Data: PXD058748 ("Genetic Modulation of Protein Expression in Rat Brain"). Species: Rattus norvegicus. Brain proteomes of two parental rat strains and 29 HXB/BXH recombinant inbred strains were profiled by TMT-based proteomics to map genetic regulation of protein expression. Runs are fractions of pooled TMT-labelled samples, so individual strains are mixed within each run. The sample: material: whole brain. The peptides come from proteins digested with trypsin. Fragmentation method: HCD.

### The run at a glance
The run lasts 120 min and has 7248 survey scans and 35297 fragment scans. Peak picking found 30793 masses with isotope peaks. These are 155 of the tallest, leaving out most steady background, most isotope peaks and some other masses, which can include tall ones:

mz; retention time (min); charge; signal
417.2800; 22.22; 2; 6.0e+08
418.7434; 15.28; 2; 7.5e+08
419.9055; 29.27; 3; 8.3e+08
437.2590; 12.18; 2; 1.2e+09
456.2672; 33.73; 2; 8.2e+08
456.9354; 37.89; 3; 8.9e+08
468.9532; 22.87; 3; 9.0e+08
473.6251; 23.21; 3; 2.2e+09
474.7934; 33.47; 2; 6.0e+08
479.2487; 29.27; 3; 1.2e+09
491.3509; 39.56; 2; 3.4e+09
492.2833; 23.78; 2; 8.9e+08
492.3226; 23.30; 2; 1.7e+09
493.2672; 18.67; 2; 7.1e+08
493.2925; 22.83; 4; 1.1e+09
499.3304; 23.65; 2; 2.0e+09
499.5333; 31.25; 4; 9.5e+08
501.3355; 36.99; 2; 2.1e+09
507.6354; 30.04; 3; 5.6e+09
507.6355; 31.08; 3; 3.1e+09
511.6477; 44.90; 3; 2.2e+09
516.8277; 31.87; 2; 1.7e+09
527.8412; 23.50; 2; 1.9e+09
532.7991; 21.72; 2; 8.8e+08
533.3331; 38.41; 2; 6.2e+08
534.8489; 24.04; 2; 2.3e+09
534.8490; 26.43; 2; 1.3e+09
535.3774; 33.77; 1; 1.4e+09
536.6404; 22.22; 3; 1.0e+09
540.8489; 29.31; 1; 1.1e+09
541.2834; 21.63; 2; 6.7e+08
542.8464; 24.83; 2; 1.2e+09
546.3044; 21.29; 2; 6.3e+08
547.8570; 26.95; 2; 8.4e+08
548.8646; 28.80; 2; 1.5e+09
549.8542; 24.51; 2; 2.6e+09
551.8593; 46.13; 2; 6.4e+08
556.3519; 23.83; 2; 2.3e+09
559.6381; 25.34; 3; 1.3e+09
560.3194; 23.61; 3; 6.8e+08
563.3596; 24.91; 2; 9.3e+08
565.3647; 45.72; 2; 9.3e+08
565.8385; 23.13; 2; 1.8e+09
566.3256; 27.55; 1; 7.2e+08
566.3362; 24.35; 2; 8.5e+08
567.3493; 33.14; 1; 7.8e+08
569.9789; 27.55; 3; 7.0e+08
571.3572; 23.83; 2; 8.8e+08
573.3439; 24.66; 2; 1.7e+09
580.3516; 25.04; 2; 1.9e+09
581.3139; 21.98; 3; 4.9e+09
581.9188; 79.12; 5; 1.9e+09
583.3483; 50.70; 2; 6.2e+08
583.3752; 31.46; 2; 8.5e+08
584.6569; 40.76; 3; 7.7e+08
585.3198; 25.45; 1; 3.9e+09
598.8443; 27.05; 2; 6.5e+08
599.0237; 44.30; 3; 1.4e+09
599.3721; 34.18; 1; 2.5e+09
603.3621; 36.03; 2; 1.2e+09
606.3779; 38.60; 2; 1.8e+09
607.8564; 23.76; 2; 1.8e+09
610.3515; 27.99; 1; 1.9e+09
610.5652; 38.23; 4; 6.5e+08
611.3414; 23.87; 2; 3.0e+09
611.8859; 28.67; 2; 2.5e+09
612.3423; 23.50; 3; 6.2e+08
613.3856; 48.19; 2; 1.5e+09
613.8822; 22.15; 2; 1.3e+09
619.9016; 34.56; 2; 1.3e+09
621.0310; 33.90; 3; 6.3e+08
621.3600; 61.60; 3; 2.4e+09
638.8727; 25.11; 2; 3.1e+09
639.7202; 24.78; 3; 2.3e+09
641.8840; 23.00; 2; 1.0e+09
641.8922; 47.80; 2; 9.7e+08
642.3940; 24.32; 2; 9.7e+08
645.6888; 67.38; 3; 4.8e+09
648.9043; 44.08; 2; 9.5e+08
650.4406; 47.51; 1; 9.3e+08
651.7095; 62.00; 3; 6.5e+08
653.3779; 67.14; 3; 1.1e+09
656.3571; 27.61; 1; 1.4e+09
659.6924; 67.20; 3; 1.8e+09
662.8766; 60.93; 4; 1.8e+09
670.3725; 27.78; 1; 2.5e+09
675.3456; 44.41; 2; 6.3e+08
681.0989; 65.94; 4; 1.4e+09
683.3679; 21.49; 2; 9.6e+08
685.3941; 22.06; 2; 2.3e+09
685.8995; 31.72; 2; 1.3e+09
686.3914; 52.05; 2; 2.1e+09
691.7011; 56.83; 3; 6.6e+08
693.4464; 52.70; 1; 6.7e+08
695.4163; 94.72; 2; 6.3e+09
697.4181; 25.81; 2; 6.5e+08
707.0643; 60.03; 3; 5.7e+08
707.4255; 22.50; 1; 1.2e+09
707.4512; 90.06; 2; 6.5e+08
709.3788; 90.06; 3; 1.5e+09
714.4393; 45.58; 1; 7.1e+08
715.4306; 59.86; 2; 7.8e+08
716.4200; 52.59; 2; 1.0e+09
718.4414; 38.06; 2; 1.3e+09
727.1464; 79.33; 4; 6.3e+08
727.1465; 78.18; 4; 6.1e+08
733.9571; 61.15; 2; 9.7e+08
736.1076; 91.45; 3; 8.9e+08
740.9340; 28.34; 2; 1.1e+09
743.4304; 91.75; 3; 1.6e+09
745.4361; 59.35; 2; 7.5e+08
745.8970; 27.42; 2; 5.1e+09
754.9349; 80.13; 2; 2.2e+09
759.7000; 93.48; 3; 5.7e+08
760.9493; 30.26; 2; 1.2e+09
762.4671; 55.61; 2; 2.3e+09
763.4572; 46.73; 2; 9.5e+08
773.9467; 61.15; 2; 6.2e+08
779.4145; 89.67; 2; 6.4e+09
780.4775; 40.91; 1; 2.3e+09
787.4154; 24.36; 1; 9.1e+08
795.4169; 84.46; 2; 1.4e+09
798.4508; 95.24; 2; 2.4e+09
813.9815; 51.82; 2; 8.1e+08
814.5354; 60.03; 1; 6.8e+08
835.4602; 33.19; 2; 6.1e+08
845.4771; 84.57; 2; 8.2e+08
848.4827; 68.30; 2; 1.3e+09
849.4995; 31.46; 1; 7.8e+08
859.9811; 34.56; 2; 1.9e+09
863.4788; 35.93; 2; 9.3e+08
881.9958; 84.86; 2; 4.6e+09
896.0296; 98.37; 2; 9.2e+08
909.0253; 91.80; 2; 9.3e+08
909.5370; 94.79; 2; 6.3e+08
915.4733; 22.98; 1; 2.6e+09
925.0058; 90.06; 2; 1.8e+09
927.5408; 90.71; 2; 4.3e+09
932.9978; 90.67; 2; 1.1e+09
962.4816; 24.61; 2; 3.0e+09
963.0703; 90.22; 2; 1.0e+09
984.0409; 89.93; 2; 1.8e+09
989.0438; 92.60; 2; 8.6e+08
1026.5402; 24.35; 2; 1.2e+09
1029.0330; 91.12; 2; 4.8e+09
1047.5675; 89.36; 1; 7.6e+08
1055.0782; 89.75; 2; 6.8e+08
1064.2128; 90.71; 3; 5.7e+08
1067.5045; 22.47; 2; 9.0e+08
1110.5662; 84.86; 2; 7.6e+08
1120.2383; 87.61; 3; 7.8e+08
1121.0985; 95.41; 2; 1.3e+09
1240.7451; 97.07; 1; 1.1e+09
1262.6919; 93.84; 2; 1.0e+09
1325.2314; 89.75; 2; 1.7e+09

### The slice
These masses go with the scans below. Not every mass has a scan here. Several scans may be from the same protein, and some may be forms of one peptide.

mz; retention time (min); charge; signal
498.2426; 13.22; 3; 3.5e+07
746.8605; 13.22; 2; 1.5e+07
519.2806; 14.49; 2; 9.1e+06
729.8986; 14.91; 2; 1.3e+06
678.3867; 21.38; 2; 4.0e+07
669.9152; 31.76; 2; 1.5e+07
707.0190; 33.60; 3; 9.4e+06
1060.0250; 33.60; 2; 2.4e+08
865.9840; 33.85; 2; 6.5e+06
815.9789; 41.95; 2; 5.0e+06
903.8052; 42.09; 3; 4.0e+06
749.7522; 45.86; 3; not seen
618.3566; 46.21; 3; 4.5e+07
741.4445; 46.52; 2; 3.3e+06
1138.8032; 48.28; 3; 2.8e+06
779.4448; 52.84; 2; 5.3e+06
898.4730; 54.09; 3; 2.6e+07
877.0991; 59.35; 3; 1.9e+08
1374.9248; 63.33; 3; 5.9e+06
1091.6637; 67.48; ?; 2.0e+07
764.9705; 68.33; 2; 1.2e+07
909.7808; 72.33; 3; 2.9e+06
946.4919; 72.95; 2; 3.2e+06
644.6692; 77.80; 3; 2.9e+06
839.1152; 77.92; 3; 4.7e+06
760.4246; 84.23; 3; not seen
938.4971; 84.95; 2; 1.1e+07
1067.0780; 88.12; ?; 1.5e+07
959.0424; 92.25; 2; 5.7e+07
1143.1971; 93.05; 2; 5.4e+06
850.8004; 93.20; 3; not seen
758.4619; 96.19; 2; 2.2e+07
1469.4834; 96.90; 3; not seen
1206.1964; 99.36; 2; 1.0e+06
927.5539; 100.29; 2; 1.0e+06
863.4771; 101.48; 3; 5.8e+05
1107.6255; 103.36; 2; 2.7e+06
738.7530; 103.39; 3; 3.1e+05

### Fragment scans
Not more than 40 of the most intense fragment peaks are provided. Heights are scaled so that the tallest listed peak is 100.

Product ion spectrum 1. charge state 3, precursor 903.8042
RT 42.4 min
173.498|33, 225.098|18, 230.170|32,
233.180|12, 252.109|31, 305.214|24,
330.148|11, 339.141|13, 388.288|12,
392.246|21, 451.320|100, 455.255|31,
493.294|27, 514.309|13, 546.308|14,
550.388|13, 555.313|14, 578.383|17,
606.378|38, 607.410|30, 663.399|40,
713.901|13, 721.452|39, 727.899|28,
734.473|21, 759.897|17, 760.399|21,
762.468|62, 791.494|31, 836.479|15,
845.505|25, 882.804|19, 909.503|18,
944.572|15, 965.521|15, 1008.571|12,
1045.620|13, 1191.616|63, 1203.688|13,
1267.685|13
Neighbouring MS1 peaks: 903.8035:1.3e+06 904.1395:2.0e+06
Peak labels: 451.320 -> y1 | 550.388 -> y2 | 607.410 -> y3 | 721.452 -> y4 | 836.479 -> y5 | 965.521 -> y6 | 1191.616 -> y8 | 392.246 -> b1 | 493.294 -> b2 | 606.378 -> b3 | 663.399 -> b4 | 762.468 -> b5 | 909.503 -> b6 | 1008.571 -> b7 | 1267.685 -> b10 | 759.897 -> b12++ | 845.505 -> b6-CH4SO | 944.572 -> b7-CH4SO | 1045.620 -> b8-CH4SO | 1203.688 -> b10-CH4SO | 578.383 -> a3 | 734.473 -> a5 | 225.098 -> internal-SH | 252.109 -> internal-HN | 339.141 -> internal-SHN | 305.214 -> intact tag | 760.399 -> b12++ 13C
Peptide call: [+304.2071]-STIGVM[+15.9949]VTASHNPEEDNGVK[+304.2071] (prob. 0.99)

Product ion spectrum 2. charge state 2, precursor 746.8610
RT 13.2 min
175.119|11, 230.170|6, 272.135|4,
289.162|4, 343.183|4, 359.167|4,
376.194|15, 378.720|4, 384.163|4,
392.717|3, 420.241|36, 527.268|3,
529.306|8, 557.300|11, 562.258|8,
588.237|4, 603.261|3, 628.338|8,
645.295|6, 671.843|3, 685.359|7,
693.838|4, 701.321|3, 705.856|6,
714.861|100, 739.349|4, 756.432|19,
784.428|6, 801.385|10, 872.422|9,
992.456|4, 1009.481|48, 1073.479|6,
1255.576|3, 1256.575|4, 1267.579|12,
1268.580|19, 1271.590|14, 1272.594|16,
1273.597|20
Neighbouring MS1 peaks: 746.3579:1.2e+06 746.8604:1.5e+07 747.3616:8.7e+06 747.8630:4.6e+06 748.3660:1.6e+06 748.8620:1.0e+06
Peak labels: 175.119 -> y1 | 289.162 -> y2 | 376.194 -> y3 | 562.258 -> y5 | 1073.479 -> y10 | 420.241 -> b1 | 557.300 -> b2 | 628.338 -> b3 | 685.359 -> b4 | 784.428 -> b5 | 392.717 -> b5++ | 272.135 -> y2-NH3 | 359.167 -> y3-NH3 | 645.295 -> y6-CH4SO | 801.385 -> y8-CH4SO | 872.422 -> y9-CH4SO | 1009.481 -> y10-CH4SO | 529.306 -> a2 | 756.432 -> a5 | 714.861 -> precursor-CH4SO++
Peptide call: [+304.2071]-DHAGVM[+15.9949]GESNR (prob. 0.99)

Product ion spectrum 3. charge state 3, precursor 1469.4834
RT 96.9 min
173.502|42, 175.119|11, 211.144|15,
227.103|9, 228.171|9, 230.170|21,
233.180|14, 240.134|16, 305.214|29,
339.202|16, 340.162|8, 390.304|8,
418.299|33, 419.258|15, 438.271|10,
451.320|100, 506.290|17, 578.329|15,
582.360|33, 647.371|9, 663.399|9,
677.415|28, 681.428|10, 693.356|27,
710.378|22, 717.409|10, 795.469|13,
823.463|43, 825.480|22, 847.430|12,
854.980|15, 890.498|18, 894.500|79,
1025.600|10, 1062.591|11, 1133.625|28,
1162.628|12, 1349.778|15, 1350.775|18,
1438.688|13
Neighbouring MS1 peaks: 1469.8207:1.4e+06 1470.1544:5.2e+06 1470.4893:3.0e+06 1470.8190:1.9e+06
Peak labels: 451.320 -> y1 | 582.360 -> y2 | 681.428 -> y3 | 825.480 -> y5 | 1025.600 -> y7 | 1349.778 -> y10 | 419.258 -> b1 | 506.290 -> b2 | 710.378 -> b4 | 823.463 -> b5 | 894.500 -> b6 | 1062.591 -> b8 | 1133.625 -> b9 | 693.356 -> b4-NH3 | 795.469 -> a5 | 211.144 -> internal-PL | 240.134 -> internal-APA | 339.202 -> internal-PLQ | 340.162 -> internal-PNQ | 438.271 -> internal-PLQV | 578.329 -> internal-PAAPLQ | 305.214 -> intact tag | 1350.775 -> y10 13C
Peptide call: [+304.2071]-NSFGLAPAAPLQVHAPLSPNQTVEISLPLNTVGSVMK[+304.2071] (prob. 0.90)

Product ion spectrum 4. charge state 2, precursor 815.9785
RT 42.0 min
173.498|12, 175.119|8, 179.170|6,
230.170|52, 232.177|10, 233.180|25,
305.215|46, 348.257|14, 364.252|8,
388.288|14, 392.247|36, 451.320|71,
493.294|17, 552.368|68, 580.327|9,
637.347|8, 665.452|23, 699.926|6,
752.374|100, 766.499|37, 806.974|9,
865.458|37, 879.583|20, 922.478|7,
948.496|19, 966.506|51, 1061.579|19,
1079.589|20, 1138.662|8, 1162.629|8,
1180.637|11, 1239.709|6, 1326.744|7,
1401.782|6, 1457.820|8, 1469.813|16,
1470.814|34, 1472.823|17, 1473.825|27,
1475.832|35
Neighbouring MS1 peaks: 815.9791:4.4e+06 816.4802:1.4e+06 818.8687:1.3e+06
Peak labels: 451.320 -> y1 | 552.368 -> y2 | 665.452 -> y3 | 766.499 -> y4 | 879.583 -> y5 | 1138.662 -> y8 | 1239.709 -> y9 | 392.247 -> b1 | 493.294 -> b2 | 580.327 -> b3 | 637.347 -> b4 | 752.374 -> b5 | 865.458 -> b6 | 966.506 -> b7 | 1079.589 -> b8 | 1180.637 -> b9 | 948.496 -> b7-H2O | 1061.579 -> b8-H2O | 1162.629 -> b9-H2O | 364.252 -> a1 | 806.974 -> precursor-H2O++ | 305.215 -> intact tag
Peptide call: [+304.2071]-STSGDITITK[+304.2071] (prob. 0.99)

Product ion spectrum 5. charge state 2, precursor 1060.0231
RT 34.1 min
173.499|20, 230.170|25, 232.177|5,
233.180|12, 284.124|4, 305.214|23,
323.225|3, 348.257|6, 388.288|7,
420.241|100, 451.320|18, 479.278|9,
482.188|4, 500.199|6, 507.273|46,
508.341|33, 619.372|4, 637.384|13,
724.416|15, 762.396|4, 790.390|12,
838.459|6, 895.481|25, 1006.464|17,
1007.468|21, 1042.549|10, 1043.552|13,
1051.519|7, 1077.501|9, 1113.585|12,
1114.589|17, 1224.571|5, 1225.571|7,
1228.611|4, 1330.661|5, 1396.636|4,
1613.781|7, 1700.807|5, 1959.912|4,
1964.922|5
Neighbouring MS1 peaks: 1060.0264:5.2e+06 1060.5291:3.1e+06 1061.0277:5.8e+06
Peak labels: 451.320 -> y1 | 508.341 -> y2 | 637.384 -> y3 | 724.416 -> y4 | 838.459 -> y5 | 895.481 -> y6 | 1042.549 -> y7 | 1113.585 -> y8 | 1228.611 -> y9 | 420.241 -> b1 | 507.273 -> b2 | 790.390 -> b5 | 1006.464 -> b7 | 1077.501 -> b8 | 1224.571 -> b9 | 619.372 -> y3-H2O | 479.278 -> a2 | 762.396 -> a5 | 1051.519 -> precursor-NH3++ | 284.124 -> internal-PGE | 500.199 -> internal-PGETD | 305.214 -> intact tag | 1007.468 -> b7 13C | 1043.552 -> y7 13C | 1225.571 -> b9 13C
Peptide call: [+304.2071]-DSPGETDAFGNSEGK[+304.2071] (prob. 0.99)

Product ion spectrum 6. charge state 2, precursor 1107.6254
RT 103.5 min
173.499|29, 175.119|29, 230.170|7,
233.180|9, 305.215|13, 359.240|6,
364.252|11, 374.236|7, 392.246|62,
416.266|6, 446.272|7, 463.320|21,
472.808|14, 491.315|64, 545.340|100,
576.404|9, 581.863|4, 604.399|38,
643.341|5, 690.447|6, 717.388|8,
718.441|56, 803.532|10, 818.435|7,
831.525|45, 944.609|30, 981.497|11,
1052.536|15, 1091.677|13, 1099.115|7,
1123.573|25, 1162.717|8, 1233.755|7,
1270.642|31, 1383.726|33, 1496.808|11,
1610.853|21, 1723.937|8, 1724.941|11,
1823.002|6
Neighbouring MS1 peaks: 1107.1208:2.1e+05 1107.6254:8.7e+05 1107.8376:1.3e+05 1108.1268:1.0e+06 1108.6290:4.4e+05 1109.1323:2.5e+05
Peak labels: 175.119 -> y1 | 359.240 -> y3 | 446.272 -> y4 | 545.340 -> y5 | 717.388 -> y7 | 818.435 -> y8 | 981.497 -> y9 | 1052.536 -> y10 | 1123.573 -> y11 | 1270.642 -> y12 | 1383.726 -> y13 | 1496.808 -> y14 | 1610.853 -> y15 | 1723.937 -> y16 | 1823.002 -> y17 | 392.246 -> b1 | 491.315 -> b2 | 604.399 -> b3 | 718.441 -> b4 | 831.525 -> b5 | 944.609 -> b6 | 1091.677 -> b7 | 1162.717 -> b8 | 1233.755 -> b9 | 643.341 -> y6-NH3 | 364.252 -> a1 | 463.320 -> a2 | 576.404 -> a3 | 690.447 -> a4 | 803.532 -> a5 | 1099.115 -> precursor-NH3++ | 305.215 -> intact tag | 1724.941 -> y16 13C
Peptide call: [+304.2071]-SVINLLFAAYTGDVSALR (prob. 0.99)

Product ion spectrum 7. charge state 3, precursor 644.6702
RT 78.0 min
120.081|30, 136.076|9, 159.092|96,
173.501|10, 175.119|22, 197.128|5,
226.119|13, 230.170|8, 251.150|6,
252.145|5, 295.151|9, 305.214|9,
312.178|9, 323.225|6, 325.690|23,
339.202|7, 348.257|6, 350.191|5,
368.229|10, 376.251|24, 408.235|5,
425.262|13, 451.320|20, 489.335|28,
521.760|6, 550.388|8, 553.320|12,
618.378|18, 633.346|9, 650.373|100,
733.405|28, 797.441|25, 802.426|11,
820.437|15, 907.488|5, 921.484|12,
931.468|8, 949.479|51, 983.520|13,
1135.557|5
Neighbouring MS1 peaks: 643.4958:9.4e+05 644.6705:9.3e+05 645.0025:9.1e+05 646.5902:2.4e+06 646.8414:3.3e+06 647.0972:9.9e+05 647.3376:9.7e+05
Peak labels: 175.119 -> y1 | 312.178 -> y2 | 425.262 -> y3 | 553.320 -> y4 | 650.373 -> y5 | 325.690 -> y5++ | 797.441 -> y6 | 983.520 -> y7 | 376.251 -> b1 | 489.335 -> b2 | 618.378 -> b3 | 733.405 -> b4 | 820.437 -> b5 | 949.479 -> b6 | 1135.557 -> b7 | 295.151 -> y2-NH3 | 408.235 -> y3-NH3 | 633.346 -> y5-NH3 | 802.426 -> b5-H2O | 931.468 -> b6-H2O | 348.257 -> a1 | 921.484 -> a6 | 226.119 -> internal-PQ | 251.150 -> internal-LH | 339.202 -> internal-PQL | 120.081 -> imm(F) | 159.092 -> imm(W) | 305.214 -> intact tag
Peptide call: [+304.2071]-ALEDSEWFPQLHR (prob. 0.99)

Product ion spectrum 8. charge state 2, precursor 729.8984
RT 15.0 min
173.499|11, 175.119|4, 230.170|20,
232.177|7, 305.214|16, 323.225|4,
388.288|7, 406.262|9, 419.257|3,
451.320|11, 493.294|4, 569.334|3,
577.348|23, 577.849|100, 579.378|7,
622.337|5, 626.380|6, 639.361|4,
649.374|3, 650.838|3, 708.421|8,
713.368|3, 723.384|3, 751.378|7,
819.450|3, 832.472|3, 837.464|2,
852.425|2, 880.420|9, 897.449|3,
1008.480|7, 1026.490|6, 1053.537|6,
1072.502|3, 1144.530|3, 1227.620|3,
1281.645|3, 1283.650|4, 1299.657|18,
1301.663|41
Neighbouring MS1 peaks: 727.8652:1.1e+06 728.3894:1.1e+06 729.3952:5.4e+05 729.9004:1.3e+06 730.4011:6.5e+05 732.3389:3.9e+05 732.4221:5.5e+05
Peak labels: 451.320 -> y1 | 579.378 -> y2 | 708.421 -> y3 | 837.464 -> y4 | 1053.537 -> y6 | 406.262 -> b1 | 493.294 -> b2 | 622.337 -> b3 | 751.378 -> b4 | 880.420 -> b5 | 1008.480 -> b6 | 819.450 -> y4-H2O | 723.384 -> a4 | 852.425 -> a5 | 305.214 -> intact tag
Peptide call: [+304.2071]-TSEEEQK[+304.2071] (prob. 0.99)

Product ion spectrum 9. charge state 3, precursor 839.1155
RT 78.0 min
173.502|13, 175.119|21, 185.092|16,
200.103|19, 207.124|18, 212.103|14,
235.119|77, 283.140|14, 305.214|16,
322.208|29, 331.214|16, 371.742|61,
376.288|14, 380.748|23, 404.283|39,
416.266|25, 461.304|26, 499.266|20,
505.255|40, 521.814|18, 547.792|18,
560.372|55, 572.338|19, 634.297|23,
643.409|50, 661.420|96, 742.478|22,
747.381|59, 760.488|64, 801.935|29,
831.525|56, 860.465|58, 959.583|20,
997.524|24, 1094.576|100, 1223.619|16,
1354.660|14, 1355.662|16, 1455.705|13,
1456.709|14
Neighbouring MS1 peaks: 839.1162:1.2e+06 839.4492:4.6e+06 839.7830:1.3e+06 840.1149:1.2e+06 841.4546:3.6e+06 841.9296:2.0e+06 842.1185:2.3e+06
Peak labels: 175.119 -> y1 | 505.255 -> y4 | 634.297 -> y5 | 747.381 -> y6 | 860.465 -> y7 | 997.524 -> y8 | 499.266 -> y8++ | 1094.576 -> y9 | 547.792 -> y9++ | 1223.619 -> y10 | 1354.660 -> y11 | 1455.705 -> y12 | 404.283 -> b1 | 461.304 -> b2 | 560.372 -> b3 | 661.420 -> b4 | 760.488 -> b5 | 831.525 -> b6 | 959.583 -> b7 | 643.409 -> b4-H2O | 742.478 -> b5-H2O | 376.288 -> a1 | 200.103 -> internal-AQ | 207.124 -> internal-PH-CO | 235.119 -> internal-PH | 305.214 -> intact tag | 1355.662 -> y11 13C | 1456.709 -> y12 13C
Peptide call: [+304.2071]-VGVTVAQTTMEPHLLEAC[+57.0215]VR (prob. 0.99)

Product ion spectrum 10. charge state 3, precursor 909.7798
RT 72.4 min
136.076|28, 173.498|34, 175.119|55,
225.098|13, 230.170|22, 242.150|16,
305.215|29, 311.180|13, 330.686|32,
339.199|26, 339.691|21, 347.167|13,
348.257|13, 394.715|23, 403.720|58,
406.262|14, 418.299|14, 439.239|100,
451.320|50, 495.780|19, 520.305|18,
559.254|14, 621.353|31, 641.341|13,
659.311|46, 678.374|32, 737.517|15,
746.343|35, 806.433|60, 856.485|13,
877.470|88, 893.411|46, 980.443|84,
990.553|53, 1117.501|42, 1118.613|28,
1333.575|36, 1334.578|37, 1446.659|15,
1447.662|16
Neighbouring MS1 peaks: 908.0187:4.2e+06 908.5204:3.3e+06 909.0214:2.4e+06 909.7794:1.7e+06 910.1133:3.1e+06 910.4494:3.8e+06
Peak labels: 175.119 -> y1 | 347.167 -> y3 | 659.311 -> y6 | 746.343 -> y7 | 893.411 -> y8 | 980.443 -> y9 | 1117.501 -> y10 | 559.254 -> y10++ | 1333.575 -> y12 | 1446.659 -> y13 | 406.262 -> b1 | 520.305 -> b2 | 621.353 -> b3 | 678.374 -> b4 | 806.433 -> b5 | 877.470 -> b6 | 990.553 -> b7 | 1118.613 -> b8 | 225.098 -> internal-HS | 242.150 -> internal-LQ | 136.076 -> imm(Y) | 305.215 -> intact tag | 1334.578 -> y12 13C | 1447.662 -> y13 13C
Peptide call: [+304.2071]-TNTGQALQYLSEHSFSPSQGDR (prob. 0.99)

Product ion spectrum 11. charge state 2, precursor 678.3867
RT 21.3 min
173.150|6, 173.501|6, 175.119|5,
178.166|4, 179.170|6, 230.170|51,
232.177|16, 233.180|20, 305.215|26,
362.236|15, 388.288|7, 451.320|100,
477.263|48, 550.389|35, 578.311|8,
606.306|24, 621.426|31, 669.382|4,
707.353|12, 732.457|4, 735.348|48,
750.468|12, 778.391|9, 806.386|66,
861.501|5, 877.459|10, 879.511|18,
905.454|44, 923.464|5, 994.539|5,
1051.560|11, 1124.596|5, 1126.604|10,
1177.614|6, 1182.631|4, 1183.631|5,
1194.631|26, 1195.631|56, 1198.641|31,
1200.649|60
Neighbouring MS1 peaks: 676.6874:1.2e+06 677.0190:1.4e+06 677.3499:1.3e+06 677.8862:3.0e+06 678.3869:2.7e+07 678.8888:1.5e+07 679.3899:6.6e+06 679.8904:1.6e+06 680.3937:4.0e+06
Peak labels: 451.320 -> y1 | 550.389 -> y2 | 621.426 -> y3 | 750.468 -> y4 | 879.511 -> y5 | 994.539 -> y6 | 362.236 -> b1 | 477.263 -> b2 | 606.306 -> b3 | 735.348 -> b4 | 806.386 -> b5 | 905.454 -> b6 | 732.457 -> y4-H2O | 861.501 -> y5-H2O | 578.311 -> a3 | 707.353 -> a4 | 778.391 -> a5 | 877.459 -> a6 | 669.382 -> precursor-H2O++ | 305.215 -> intact tag
Peptide call: [+304.2071]-GDEEAVK[+304.2071] (prob. 0.99)

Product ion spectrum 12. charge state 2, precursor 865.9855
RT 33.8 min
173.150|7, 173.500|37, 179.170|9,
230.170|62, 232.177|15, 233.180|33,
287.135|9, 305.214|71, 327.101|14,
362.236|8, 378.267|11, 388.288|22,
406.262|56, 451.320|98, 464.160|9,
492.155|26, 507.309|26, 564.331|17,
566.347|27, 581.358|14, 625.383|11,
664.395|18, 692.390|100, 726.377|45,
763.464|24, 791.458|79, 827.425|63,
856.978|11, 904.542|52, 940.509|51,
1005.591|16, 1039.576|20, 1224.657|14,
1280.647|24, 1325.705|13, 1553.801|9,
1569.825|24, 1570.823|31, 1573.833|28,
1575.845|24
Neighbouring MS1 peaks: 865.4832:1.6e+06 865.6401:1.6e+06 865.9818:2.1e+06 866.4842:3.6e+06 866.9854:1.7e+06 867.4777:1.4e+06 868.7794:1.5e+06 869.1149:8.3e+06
Peak labels: 451.320 -> y1 | 566.347 -> y2 | 726.377 -> y3 | 827.425 -> y4 | 940.509 -> y5 | 1039.576 -> y6 | 1224.657 -> y8 | 1325.705 -> y9 | 406.262 -> b1 | 507.309 -> b2 | 564.331 -> b3 | 692.390 -> b4 | 791.458 -> b5 | 904.542 -> b6 | 1005.591 -> b7 | 1280.647 -> b9 | 378.267 -> a1 | 664.395 -> a4 | 763.464 -> a5 | 856.978 -> precursor-H2O++ | 287.135 -> internal-TGQ | 305.214 -> intact tag
Peptide call: [+304.2071]-TTGQVLTC[+57.0215]DK[+304.2071] (prob. 0.99)

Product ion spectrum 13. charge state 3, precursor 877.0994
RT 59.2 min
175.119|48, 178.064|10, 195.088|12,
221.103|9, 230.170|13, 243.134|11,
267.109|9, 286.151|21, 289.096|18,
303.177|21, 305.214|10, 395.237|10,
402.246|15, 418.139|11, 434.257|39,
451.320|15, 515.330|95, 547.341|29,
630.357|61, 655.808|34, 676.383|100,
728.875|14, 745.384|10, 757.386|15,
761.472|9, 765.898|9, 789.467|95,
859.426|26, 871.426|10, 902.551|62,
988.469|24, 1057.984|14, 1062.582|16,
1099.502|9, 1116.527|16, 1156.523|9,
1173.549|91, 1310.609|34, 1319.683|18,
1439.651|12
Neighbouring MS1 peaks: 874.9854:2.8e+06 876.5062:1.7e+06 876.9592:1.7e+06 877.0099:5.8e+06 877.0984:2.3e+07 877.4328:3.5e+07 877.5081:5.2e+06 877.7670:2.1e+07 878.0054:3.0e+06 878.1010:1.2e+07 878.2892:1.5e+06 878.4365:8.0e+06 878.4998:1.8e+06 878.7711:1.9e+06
Peak labels: 175.119 -> y1 | 303.177 -> y2 | 402.246 -> y3 | 515.330 -> y4 | 630.357 -> y5 | 745.384 -> y6 | 859.426 -> y7 | 988.469 -> y8 | 1116.527 -> y9 | 1173.549 -> y10 | 1310.609 -> y11 | 655.808 -> y11++ | 1439.651 -> y12 | 434.257 -> b1 | 547.341 -> b2 | 676.383 -> b3 | 789.467 -> b4 | 902.551 -> b5 | 1062.582 -> b6 | 1319.683 -> b8 | 728.875 -> b9++ | 757.386 -> b10++ | 1057.984 -> b15++ | 286.151 -> y2-NH3 | 1099.502 -> y9-NH3 | 1156.523 -> y10-NH3 | 761.472 -> a4 | 871.426 -> precursor-NH3+++ | 195.088 -> internal-HG | 243.134 -> internal-IE | 267.109 -> internal-EH | 289.096 -> internal-C[+57.0215]Q | 418.139 -> internal-C[+57.0215]QE | 305.214 -> intact tag
Peptide call: [+304.2071]-EIELLC[+57.0215]QEHGQENDDLVQR (prob. 0.99)

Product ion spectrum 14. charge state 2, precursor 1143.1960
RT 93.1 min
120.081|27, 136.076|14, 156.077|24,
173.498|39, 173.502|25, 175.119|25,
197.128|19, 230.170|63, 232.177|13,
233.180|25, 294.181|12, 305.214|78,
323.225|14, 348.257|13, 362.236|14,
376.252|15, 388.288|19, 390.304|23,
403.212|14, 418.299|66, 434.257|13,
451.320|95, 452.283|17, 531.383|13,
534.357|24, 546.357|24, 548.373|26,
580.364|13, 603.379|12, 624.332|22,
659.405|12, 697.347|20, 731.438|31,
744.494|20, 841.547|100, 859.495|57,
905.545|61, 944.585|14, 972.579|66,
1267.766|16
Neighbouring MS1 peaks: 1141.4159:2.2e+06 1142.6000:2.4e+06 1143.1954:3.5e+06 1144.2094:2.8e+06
Peak labels: 451.320 -> y1 | 905.545 -> y5 | 418.299 -> b1 | 546.357 -> b2 | 603.379 -> b3 | 731.438 -> b4 | 859.495 -> b5 | 972.579 -> b6 | 1267.766 -> b9 | 534.357 -> y2-CH4SO | 744.494 -> y4-CH4SO | 841.547 -> y5-CH4SO | 390.304 -> a1 | 944.585 -> a6 | 305.214 -> intact tag
Peptide call: [+304.2071]-LQGQQLPVVLPPIM[+15.9949]K[+304.2071] (prob. 0.99)

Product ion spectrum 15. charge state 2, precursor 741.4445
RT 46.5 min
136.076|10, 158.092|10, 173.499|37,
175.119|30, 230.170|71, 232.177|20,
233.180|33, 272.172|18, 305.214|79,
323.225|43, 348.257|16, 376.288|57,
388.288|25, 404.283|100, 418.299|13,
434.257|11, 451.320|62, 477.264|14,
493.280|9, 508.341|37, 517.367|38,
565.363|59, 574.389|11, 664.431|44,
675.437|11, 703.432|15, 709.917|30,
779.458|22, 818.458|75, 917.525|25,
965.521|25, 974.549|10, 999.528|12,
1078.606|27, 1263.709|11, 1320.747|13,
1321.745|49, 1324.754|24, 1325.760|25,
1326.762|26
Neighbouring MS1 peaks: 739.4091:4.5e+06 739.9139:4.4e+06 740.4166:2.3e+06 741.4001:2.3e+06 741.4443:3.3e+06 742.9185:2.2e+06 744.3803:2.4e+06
Peak labels: 451.320 -> y1 | 508.341 -> y2 | 565.363 -> y3 | 664.431 -> y4 | 779.458 -> y5 | 965.521 -> y7 | 1078.606 -> y8 | 404.283 -> b1 | 517.367 -> b2 | 574.389 -> b3 | 703.432 -> b4 | 818.458 -> b5 | 917.525 -> b6 | 974.549 -> b7 | 376.288 -> a1 | 675.437 -> a4 | 305.214 -> intact tag
Peptide call: [+304.2071]-VLGEDVGGK[+304.2071] (prob. 0.99)

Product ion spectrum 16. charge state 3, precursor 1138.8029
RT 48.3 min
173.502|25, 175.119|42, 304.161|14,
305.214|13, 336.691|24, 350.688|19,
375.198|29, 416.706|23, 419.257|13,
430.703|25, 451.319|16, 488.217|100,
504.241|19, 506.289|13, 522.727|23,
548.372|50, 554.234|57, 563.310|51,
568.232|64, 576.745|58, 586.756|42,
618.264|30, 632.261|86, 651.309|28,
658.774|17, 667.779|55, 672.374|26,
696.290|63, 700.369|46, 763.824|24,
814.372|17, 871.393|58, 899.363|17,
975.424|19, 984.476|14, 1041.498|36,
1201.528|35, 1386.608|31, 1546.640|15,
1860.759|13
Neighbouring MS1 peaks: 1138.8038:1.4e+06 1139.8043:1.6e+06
Peak labels: 175.119 -> y1 | 304.161 -> y2 | 375.198 -> y3 | 504.241 -> y4 | 651.309 -> y5 | 814.372 -> y6 | 871.393 -> y7 | 984.476 -> y8 | 1041.498 -> y9 | 1201.528 -> y10 | 1386.608 -> y12 | 1546.640 -> y13 | 1860.759 -> y17 | 419.257 -> b2 | 506.289 -> b3 | 563.310 -> b4 | 700.369 -> b5 | 350.688 -> b5++ | 430.703 -> b6++ | 975.424 -> b7 | 488.217 -> b7++ | 568.232 -> b8++ | 632.261 -> b9++ | 667.779 -> b10++ | 696.290 -> b11++ | 899.363 -> b15++ | 658.774 -> b10-H2O++ | 672.374 -> a5 | 305.214 -> intact tag
Peptide call: [+304.2071]-GGSGHC[+57.0215]DC[+57.0215]QAGYGGEAC[+57.0215]GQC[+57.0215]GLGYFEAER (prob. 0.99)

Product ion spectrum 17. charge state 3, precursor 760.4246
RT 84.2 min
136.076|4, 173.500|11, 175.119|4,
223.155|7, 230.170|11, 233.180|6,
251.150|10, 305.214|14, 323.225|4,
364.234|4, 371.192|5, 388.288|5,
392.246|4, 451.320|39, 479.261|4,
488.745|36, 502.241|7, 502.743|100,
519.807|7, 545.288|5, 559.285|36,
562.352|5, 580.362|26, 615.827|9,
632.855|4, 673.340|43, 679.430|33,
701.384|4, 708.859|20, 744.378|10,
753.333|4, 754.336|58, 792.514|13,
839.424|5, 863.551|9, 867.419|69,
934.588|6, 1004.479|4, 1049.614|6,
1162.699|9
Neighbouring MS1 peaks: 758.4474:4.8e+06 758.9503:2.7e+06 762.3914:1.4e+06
Peak labels: 451.320 -> y1 | 580.362 -> y2 | 679.430 -> y3 | 792.514 -> y4 | 863.551 -> y5 | 934.588 -> y6 | 1049.614 -> y7 | 1162.699 -> y8 | 392.246 -> b1 | 754.336 -> b4 | 867.419 -> b5 | 1004.479 -> b6 | 502.743 -> b6++ | 559.285 -> b7++ | 615.827 -> b8++ | 673.340 -> b9++ | 708.859 -> b10++ | 744.378 -> b11++ | 562.352 -> y2-H2O | 839.424 -> a5 | 223.155 -> internal-LH-CO | 251.150 -> internal-LH | 364.234 -> internal-LHI | 371.192 -> internal-LDAA | 479.261 -> internal-DLHI | 305.214 -> intact tag
Peptide call: [+304.2071]-SSC[+57.0215]DLHILDAAIVEK[+304.2071] (prob. 0.99)

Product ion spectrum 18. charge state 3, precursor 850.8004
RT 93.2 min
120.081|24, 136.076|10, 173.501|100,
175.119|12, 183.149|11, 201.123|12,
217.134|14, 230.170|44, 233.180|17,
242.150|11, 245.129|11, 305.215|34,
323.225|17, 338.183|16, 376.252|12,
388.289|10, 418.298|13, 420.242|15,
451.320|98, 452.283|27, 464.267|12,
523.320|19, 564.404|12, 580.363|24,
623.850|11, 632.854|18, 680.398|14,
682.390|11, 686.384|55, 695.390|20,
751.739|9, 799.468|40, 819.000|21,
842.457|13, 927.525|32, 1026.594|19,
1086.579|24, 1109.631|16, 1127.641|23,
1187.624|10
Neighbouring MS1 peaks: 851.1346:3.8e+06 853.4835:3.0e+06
Peak labels: 451.320 -> y1 | 580.363 -> y2 | 695.390 -> y3 | 842.457 -> y4 | 1086.579 -> y6 | 1187.624 -> y7 | 452.283 -> b1 | 523.320 -> b2 | 686.384 -> b3 | 799.468 -> b4 | 927.525 -> b5 | 1026.594 -> b6 | 1127.641 -> b7 | 632.854 -> b8++ | 682.390 -> b9++ | 1109.631 -> b7-H2O | 623.850 -> b8-H2O++ | 201.123 -> internal-VT | 217.134 -> internal-PF-CO | 242.150 -> internal-IQ | 245.129 -> internal-PF | 338.183 -> internal-VTH | 120.081 -> imm(F) | 136.076 -> imm(Y) | 305.215 -> intact tag
Peptide call: [+304.2071]-FAYIQVTHVTPFFDEK[+304.2071] (prob. 0.99)

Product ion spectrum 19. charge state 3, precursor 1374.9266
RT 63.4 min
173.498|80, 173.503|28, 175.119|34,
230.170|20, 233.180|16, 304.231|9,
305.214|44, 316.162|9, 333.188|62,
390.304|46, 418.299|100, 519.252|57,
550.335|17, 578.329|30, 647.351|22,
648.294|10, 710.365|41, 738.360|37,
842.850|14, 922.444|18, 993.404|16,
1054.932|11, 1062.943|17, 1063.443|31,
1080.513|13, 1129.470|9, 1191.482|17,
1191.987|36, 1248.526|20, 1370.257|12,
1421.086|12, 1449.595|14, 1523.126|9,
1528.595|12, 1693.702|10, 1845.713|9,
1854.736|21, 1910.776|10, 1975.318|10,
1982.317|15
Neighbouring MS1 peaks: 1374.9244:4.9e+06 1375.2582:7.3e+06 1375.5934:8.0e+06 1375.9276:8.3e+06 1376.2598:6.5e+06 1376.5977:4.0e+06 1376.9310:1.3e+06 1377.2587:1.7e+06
Peak labels: 175.119 -> y1 | 333.188 -> y3 | 519.252 -> y5 | 648.294 -> y6 | 993.404 -> y9 | 1062.943 -> y20++ | 1191.482 -> y22++ | 418.299 -> b1 | 578.329 -> b2 | 738.360 -> b3 | 922.444 -> b5 | 1080.513 -> b7 | 316.162 -> y3-NH3 | 390.304 -> a1 | 550.335 -> a2 | 710.365 -> a3 | 305.214 -> intact tag | 1063.443 -> y20++ 13C | 1191.987 -> y22++ 13C
Peptide call: [+304.2071]-LC[+57.0215]C[+57.0215]PSGTFGPSC[+57.0215]LPC[+57.0215]PGGTERPC[+57.0215]GGYGQC[+57.0215]EGEGTR (prob. 0.90)

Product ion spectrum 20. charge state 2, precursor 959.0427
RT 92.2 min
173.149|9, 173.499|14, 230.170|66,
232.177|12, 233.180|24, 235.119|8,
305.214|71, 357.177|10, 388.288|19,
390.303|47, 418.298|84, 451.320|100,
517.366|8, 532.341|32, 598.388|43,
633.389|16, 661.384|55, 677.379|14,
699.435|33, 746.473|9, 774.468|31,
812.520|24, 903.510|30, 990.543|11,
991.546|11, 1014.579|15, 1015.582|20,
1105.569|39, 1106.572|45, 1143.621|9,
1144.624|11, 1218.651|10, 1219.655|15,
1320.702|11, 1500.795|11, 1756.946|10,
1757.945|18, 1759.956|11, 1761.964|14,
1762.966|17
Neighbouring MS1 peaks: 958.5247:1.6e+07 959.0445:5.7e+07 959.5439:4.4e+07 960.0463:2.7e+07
Peak labels: 451.320 -> y1 | 598.388 -> y2 | 699.435 -> y3 | 812.520 -> y4 | 1014.579 -> y6 | 1143.621 -> y7 | 418.298 -> b1 | 532.341 -> b2 | 661.384 -> b3 | 774.468 -> b4 | 903.510 -> b5 | 990.543 -> b6 | 1105.569 -> b7 | 1218.651 -> b8 | 390.303 -> a1 | 633.389 -> a3 | 746.473 -> a4 | 357.177 -> internal-NEL | 305.214 -> intact tag | 991.546 -> b6 13C | 1106.572 -> b7 13C | 1144.624 -> y7 13C
Peptide call: [+304.2071]-LNELESDLTFK[+304.2071] (prob. 0.99)

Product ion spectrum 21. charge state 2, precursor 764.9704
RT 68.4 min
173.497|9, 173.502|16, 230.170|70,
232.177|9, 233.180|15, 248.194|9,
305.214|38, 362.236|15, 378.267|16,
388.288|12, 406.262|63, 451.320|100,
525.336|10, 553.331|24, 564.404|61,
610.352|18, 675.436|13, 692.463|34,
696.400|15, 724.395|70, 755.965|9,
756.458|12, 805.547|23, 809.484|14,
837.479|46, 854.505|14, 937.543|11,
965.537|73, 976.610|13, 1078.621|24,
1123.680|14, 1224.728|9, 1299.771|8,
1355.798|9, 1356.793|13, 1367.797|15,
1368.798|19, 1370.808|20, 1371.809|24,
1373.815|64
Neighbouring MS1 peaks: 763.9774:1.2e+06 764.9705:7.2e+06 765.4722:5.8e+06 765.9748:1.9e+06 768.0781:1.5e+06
Peak labels: 451.320 -> y1 | 564.404 -> y2 | 692.463 -> y3 | 805.547 -> y4 | 976.610 -> y6 | 1123.680 -> y7 | 406.262 -> b1 | 553.331 -> b2 | 610.352 -> b3 | 724.395 -> b4 | 837.479 -> b5 | 965.537 -> b6 | 1078.621 -> b7 | 675.436 -> y3-NH3 | 378.267 -> a1 | 525.336 -> a2 | 696.400 -> a4 | 809.484 -> a5 | 937.543 -> a6 | 755.965 -> precursor-H2O++ | 756.458 -> precursor-NH3++ | 305.214 -> intact tag
Peptide call: [+304.2071]-TFGNLQLK[+304.2071] (prob. 0.99)

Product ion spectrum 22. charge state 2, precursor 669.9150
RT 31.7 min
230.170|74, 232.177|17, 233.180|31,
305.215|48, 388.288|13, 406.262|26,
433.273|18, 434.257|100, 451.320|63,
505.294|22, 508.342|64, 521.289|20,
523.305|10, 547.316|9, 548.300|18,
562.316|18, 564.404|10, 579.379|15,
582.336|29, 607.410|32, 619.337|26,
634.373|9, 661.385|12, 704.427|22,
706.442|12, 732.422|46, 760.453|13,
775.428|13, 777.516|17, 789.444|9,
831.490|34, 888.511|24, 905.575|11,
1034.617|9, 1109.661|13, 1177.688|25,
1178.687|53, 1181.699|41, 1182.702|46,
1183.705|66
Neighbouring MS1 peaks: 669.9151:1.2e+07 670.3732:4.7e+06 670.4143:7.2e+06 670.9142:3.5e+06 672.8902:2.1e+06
Peak labels: 451.320 -> y1 | 508.342 -> y2 | 607.410 -> y3 | 777.516 -> y5 | 905.575 -> y6 | 434.257 -> b1 | 562.316 -> b2 | 619.337 -> b3 | 732.422 -> b4 | 831.490 -> b5 | 888.511 -> b6 | 406.262 -> a1 | 704.427 -> a4 | 305.215 -> intact tag
Peptide call: [+304.2071]-EQGLVGK[+304.2071] (prob. 0.98)

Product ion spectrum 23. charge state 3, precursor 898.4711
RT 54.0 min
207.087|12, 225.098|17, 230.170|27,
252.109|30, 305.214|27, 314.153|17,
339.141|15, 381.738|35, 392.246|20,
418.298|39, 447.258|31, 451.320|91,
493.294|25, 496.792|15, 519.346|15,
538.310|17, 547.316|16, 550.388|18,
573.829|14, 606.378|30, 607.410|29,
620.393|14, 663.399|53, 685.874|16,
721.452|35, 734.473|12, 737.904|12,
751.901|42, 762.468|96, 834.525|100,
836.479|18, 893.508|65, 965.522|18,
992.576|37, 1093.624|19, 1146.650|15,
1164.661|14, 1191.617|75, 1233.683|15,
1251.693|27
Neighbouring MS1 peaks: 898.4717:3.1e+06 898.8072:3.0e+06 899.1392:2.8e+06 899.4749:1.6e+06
Compared with scan 1, this peptide measures about 16.00 Da lighter. Recurring here: scan 1's b5, y1, y2, y3, y4, y5, y6 and y8. Moved by the same mass, divided by the ion's charge: scan 1's b6 to 893.508, b7 to 992.576, b10 to 1251.693, b12++ to 751.901.
Peak labels: 451.320 -> y1 | 550.388 -> y2 | 607.410 -> y3 | 721.452 -> y4 | 836.479 -> y5 | 965.522 -> y6 | 1191.617 -> y8 | 392.246 -> b1 | 493.294 -> b2 | 606.378 -> b3 | 663.399 -> b4 | 762.468 -> b5 | 893.508 -> b6 | 992.576 -> b7 | 1093.624 -> b8 | 1164.661 -> b9 | 1251.693 -> b10 | 751.901 -> b12++ | 1146.650 -> b9-H2O | 1233.683 -> b10-H2O | 685.874 -> b11-H2O++ | 734.473 -> a5 | 207.087 -> internal-SH-H2O | 225.098 -> internal-SH | 252.109 -> internal-HN | 339.141 -> internal-SHN | 305.214 -> intact tag
Peptide call: [+304.2071]-STIGVMVTASHNPEEDNGVK[+304.2071] (prob. 0.99)

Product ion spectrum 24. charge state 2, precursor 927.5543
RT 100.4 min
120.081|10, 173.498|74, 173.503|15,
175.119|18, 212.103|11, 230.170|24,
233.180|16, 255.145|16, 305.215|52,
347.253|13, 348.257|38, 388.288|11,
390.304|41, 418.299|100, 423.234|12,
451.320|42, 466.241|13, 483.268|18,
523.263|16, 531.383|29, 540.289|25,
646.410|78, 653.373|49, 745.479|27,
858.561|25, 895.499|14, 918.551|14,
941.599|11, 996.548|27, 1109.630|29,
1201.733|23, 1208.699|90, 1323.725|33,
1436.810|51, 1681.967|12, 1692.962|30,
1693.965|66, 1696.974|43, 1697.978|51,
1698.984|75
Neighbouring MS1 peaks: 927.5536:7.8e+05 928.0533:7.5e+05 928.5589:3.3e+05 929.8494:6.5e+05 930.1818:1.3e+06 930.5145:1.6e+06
Peak labels: 175.119 -> y1 | 483.268 -> y5 | 540.289 -> y6 | 653.373 -> y7 | 895.499 -> y9 | 996.548 -> y10 | 1109.630 -> y11 | 1208.699 -> y12 | 1323.725 -> y13 | 1436.810 -> y14 | 418.299 -> b1 | 531.383 -> b2 | 646.410 -> b3 | 745.479 -> b4 | 858.561 -> b5 | 1201.733 -> b8 | 255.145 -> y2-NH3 | 466.241 -> y5-NH3 | 523.263 -> y6-NH3 | 941.599 -> b6-H2O | 390.304 -> a1 | 918.551 -> precursor-H2O++ | 212.103 -> internal-GPG | 305.215 -> intact tag
Peptide call: [+304.2071]-LLDVLTLELGPGGPR (prob. 0.99)

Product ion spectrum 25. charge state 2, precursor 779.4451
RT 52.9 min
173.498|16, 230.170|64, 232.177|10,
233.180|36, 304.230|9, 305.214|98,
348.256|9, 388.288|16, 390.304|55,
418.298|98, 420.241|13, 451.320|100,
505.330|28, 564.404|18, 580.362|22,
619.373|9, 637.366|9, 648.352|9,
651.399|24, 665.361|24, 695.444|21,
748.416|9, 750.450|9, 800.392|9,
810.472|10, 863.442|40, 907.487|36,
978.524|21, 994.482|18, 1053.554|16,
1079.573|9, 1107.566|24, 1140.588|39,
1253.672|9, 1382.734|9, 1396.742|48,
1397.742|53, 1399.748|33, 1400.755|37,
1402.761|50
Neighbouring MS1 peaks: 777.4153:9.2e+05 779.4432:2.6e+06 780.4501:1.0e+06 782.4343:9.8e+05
Peak labels: 451.320 -> y1 | 564.404 -> y2 | 695.444 -> y3 | 810.472 -> y4 | 1053.554 -> y6 | 1140.588 -> y7 | 418.298 -> b1 | 505.330 -> b2 | 619.373 -> b3 | 748.416 -> b4 | 863.442 -> b5 | 994.482 -> b6 | 1107.566 -> b7 | 390.304 -> a1 | 1079.573 -> a7 | 305.214 -> intact tag
Peptide call: [+304.2071]-LSNEDMLK[+304.2071] (prob. 0.99)

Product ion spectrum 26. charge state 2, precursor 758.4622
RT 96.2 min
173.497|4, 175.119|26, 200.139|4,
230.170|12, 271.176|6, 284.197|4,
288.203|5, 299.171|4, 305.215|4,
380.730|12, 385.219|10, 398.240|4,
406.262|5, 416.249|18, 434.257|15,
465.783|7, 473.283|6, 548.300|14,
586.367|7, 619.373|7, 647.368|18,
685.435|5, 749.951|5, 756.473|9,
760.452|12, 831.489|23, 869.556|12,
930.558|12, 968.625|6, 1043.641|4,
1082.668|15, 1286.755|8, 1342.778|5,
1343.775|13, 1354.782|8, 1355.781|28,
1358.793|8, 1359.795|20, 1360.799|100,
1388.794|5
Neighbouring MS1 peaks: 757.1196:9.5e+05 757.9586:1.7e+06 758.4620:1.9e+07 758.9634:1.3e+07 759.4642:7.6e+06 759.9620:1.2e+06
Peak labels: 175.119 -> y1 | 288.203 -> y2 | 473.283 -> y4 | 586.367 -> y5 | 685.435 -> y6 | 756.473 -> y7 | 869.556 -> y8 | 968.625 -> y9 | 1082.668 -> y10 | 434.257 -> b1 | 548.300 -> b2 | 647.368 -> b3 | 760.452 -> b4 | 831.489 -> b5 | 930.558 -> b6 | 1043.641 -> b7 | 271.176 -> y2-NH3 | 385.219 -> y3-NH3 | 406.262 -> a1 | 619.373 -> a3 | 749.951 -> precursor-NH3++ | 284.197 -> internal-VLA | 299.171 -> internal-LAN | 398.240 -> internal-NVLA | 305.215 -> intact tag
Peptide call: [+304.2071]-ENVLAVLANIR (prob. 0.99)

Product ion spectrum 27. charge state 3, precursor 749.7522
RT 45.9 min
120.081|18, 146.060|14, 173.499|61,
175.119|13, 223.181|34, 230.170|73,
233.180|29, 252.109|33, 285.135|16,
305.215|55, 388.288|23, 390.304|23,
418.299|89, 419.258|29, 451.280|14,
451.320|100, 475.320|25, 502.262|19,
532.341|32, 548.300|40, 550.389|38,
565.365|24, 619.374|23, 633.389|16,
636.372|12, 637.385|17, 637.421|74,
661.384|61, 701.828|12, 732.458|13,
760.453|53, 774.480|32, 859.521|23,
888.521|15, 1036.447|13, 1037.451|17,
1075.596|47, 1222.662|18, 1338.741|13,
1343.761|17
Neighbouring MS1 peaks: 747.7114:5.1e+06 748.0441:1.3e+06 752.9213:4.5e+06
Peak labels: 451.320 -> y1 | 550.389 -> y2 | 637.421 -> y3 | 774.480 -> y4 | 888.521 -> y5 | 419.258 -> b1 | 548.300 -> b2 | 661.384 -> b3 | 760.453 -> b4 | 859.521 -> b5 | 1075.596 -> b7 | 1222.662 -> b8 | 633.389 -> a3 | 732.458 -> a4 | 252.109 -> internal-HN | 285.135 -> internal-FH | 120.081 -> imm(F) | 305.215 -> intact tag
Peptide call: [+304.2071]-NEIVVTDFHNHSVK[+304.2071] (prob. 0.99)

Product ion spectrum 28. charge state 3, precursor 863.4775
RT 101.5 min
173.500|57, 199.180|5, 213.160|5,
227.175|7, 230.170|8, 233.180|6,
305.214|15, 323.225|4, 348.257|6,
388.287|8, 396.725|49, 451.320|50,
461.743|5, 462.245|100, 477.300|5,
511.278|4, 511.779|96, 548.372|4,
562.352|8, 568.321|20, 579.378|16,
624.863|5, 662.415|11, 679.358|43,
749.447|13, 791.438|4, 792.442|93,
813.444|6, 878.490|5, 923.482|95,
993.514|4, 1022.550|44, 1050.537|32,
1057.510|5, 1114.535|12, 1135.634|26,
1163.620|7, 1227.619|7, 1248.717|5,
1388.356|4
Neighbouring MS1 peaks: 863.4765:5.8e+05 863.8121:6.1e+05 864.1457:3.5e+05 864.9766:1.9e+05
Peak labels: 451.320 -> y1 | 579.378 -> y2 | 813.444 -> y4 | 1057.510 -> y6 | 1114.535 -> y7 | 1227.619 -> y8 | 477.300 -> b2 | 679.358 -> b4 | 792.442 -> b5 | 923.482 -> b6 | 1022.550 -> b7 | 1135.634 -> b8 | 1248.717 -> b9 | 562.352 -> y2-NH3 | 662.415 -> y3-CH4SO | 749.447 -> y4-CH4SO | 878.490 -> y5-CH4SO | 993.514 -> y6-CH4SO | 1050.537 -> y7-CH4SO | 1163.620 -> y8-CH4SO | 199.180 -> internal-LL-CO | 213.160 -> internal-VL | 227.175 -> internal-LL | 305.214 -> intact tag
Peptide call: [+304.2071]-TASDLMVLLLLGDESM[+15.9949]QK[+304.2071] (prob. 0.99)

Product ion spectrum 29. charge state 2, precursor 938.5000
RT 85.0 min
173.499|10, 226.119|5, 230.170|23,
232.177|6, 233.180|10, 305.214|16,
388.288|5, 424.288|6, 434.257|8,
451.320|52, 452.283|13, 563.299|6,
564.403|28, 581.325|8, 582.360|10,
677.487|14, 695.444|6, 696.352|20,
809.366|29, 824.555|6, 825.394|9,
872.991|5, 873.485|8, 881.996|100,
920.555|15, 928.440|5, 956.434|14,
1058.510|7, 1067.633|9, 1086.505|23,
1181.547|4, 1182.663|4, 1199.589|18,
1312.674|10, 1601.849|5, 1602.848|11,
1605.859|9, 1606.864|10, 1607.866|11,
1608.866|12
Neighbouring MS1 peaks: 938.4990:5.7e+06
Peak labels: 451.320 -> y1 | 582.360 -> y2 | 695.444 -> y3 | 920.555 -> y5 | 1067.633 -> y6 | 434.257 -> b1 | 563.299 -> b2 | 809.366 -> b4 | 956.434 -> b5 | 1181.547 -> b7 | 928.440 -> a5 | 305.214 -> intact tag
Peptide call: [+304.2071]-EEMDFPQLMK[+304.2071] (prob. 0.90)

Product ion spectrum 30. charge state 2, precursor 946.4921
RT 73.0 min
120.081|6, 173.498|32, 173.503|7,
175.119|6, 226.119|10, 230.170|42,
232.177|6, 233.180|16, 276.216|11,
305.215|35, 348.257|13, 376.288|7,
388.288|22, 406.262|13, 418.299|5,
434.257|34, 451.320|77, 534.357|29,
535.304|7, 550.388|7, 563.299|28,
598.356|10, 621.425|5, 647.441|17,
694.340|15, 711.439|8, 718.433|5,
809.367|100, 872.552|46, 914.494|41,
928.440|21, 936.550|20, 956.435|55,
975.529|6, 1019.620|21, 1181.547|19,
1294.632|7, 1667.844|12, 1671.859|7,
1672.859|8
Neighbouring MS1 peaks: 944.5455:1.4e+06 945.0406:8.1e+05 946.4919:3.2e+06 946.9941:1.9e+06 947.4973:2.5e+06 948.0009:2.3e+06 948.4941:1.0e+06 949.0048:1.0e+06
Relative to scan 29, the neutral mass is about 15.98 Da heavier. Shared peaks include scan 29's b1, b2, b4, b5, b7 and y1. Moved by the same mass: that scan's y2 to 598.356, y3 to 711.439, y5 to 936.550.
Peak labels: 451.320 -> y1 | 598.356 -> y2 | 711.439 -> y3 | 936.550 -> y5 | 434.257 -> b1 | 563.299 -> b2 | 694.340 -> b3 | 809.367 -> b4 | 956.435 -> b5 | 1181.547 -> b7 | 1294.632 -> b8 | 534.357 -> y2-CH4SO | 647.441 -> y3-CH4SO | 872.552 -> y5-CH4SO | 1019.620 -> y6-CH4SO | 406.262 -> a1 | 535.304 -> a2 | 928.440 -> a5 | 914.494 -> precursor-CH4SO++ | 226.119 -> internal-PQ | 120.081 -> imm(F) | 305.215 -> intact tag
Peptide call: [+304.2071]-EEMDFPQLM[+15.9949]K[+304.2071] (prob. 0.99)

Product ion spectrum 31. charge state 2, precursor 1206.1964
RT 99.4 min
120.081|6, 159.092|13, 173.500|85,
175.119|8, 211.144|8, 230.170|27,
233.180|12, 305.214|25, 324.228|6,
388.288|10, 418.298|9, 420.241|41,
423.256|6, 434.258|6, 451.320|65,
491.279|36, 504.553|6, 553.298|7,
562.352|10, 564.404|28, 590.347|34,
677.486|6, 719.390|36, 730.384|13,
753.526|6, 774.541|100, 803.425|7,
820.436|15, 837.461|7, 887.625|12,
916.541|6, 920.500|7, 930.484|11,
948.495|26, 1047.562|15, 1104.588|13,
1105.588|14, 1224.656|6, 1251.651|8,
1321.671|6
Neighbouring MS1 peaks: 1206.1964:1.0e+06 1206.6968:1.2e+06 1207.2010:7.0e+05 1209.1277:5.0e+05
Peak labels: 451.320 -> y1 | 564.404 -> y2 | 677.486 -> y3 | 774.541 -> y4 | 887.625 -> y5 | 420.241 -> b1 | 491.279 -> b2 | 590.347 -> b3 | 719.390 -> b4 | 820.436 -> b5 | 948.495 -> b6 | 1047.562 -> b7 | 1104.588 -> b8 | 1251.651 -> b9 | 930.484 -> b6-H2O | 1321.671 -> b10-NH3 | 562.352 -> a3 | 920.500 -> a6 | 211.144 -> internal-LP | 324.228 -> internal-LPL | 120.081 -> imm(F) | 159.092 -> imm(W) | 305.214 -> intact tag | 1105.588 -> b8 13C
Peptide call: [+304.2071]-DAVETQVGFSWLPLLK[+304.2071] (prob. 0.99)

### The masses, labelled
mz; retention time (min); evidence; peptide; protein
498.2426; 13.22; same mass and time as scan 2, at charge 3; [+304.2071]-DHAGVM[+15.9949]GESNR; Rap1gds1
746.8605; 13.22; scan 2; [+304.2071]-DHAGVM[+15.9949]GESNR; Rap1gds1
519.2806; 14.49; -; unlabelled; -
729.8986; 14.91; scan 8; [+304.2071]-TSEEEQK[+304.2071]; Ccdc136
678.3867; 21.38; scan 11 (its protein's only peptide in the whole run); [+304.2071]-GDEEAVK[+304.2071]; Lgmn (rests on one peptide)
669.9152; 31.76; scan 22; [+304.2071]-EQGLVGK[+304.2071]; Cacna1c (or a close relative)
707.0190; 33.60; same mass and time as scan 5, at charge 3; [+304.2071]-DSPGETDAFGNSEGK[+304.2071]; Gls
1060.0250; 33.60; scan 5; [+304.2071]-DSPGETDAFGNSEGK[+304.2071]; Gls
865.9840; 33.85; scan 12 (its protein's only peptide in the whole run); [+304.2071]-TTGQVLTC[+57.0215]DK[+304.2071]; Tnfrsf21 (rests on one peptide)
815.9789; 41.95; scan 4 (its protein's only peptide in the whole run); [+304.2071]-STSGDITITK[+304.2071]; Pcdhga2 (rests on one peptide)
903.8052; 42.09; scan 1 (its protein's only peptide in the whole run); [+304.2071]-STIGVM[+15.9949]VTASHNPEEDNGVK[+304.2071]; Pgm3 (rests on one peptide)
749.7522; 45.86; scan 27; [+304.2071]-NEIVVTDFHNHSVK[+304.2071]; Trim3
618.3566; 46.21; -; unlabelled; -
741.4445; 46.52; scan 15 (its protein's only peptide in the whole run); [+304.2071]-VLGEDVGGK[+304.2071]; Tmem234 (rests on one peptide)
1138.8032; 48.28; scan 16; [+304.2071]-GGSGHC[+57.0215]DC[+57.0215]QAGYGGEAC[+57.0215]GQC[+57.0215]GLGYFEAER; Creld1
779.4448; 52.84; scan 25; [+304.2071]-LSNEDMLK[+304.2071]; Dock9
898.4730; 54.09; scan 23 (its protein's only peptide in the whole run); [+304.2071]-STIGVMVTASHNPEEDNGVK[+304.2071]; Pgm3 (rests on one peptide)
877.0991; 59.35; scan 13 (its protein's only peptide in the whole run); [+304.2071]-EIELLC[+57.0215]QEHGQENDDLVQR; Mapre2 (rests on one peptide)
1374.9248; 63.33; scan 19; [+304.2071]-LC[+57.0215]C[+57.0215]PSGTFGPSC[+57.0215]LPC[+57.0215]PGGTERPC[+57.0215]GGYGQC[+57.0215]EGEGTR; Creld1
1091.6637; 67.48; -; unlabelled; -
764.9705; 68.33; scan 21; [+304.2071]-TFGNLQLK[+304.2071]; Grin2b
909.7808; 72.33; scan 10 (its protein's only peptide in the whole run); [+304.2071]-TNTGQALQYLSEHSFSPSQGDR; Vwf (rests on one peptide)
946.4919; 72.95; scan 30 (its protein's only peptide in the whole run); [+304.2071]-EEMDFPQLM[+15.9949]K[+304.2071]; Eif3d (rests on one peptide)
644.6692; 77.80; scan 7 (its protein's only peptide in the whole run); [+304.2071]-ALEDSEWFPQLHR; Sbf2 (rests on one peptide)
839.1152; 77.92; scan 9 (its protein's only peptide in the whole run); [+304.2071]-VGVTVAQTTMEPHLLEAC[+57.0215]VR; Qars1 (rests on one peptide)
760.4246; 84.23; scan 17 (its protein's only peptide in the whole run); [+304.2071]-SSC[+57.0215]DLHILDAAIVEK[+304.2071]; Xrn1 (rests on one peptide)
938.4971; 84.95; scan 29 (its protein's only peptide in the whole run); [+304.2071]-EEMDFPQLMK[+304.2071]; Eif3d (rests on one peptide)
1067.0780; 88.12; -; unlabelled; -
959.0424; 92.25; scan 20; [+304.2071]-LNELESDLTFK[+304.2071]; Pdxdc1
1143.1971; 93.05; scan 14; [+304.2071]-LQGQQLPVVLPPIM[+15.9949]K[+304.2071]; Itsn2
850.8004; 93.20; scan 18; [+304.2071]-FAYIQVTHVTPFFDEK[+304.2071]; Dock9
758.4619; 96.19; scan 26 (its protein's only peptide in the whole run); [+304.2071]-ENVLAVLANIR; Coch (rests on one peptide)
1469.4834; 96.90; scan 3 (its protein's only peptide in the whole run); [+304.2071]-NSFGLAPAAPLQVHAPLSPNQTVEISLPLNTVGSVMK[+304.2071]; Ap1b1 (rests on one peptide)
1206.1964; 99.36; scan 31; [+304.2071]-DAVETQVGFSWLPLLK[+304.2071]; Dock9
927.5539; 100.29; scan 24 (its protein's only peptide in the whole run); [+304.2071]-LLDVLTLELGPGGPR; Grin2c (rests on one peptide)
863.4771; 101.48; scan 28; [+304.2071]-TASDLMVLLLLGDESM[+15.9949]QK[+304.2071]; Rap1gds1
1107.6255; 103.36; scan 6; [+304.2071]-SVINLLFAAYTGDVSALR; Gls
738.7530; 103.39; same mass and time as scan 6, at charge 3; [+304.2071]-SVINLLFAAYTGDVSALR; Gls

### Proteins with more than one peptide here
- Scans 2 and 28: 2 peptides of Rap1 GTPase-GDP dissociation stimulator 1 (Rap1gds1, A0A0G2K1D2). These scans cover residues 291-308 and 458-468 of its 607 residues.
- Scans 5 and 6: 2 peptides of Glutaminase kidney isoform, mitochondrial (Gls, P13264). These scans cover residues 112-126 and 558-575 of its 674 residues.
- Scans 16 and 19: 2 peptides of Protein disulfide isomerase Creld1 (Creld1, Q4V7F2). These scans cover residues 141-204 of its 420 residues.
- Scans 18, 25 and 31: 3 peptides of Dedicator of cytokinesis 9 (Dock9, F1LSM8). These scans cover residues 554-561, 746-761 and 1872-1887 of its 2116 residues.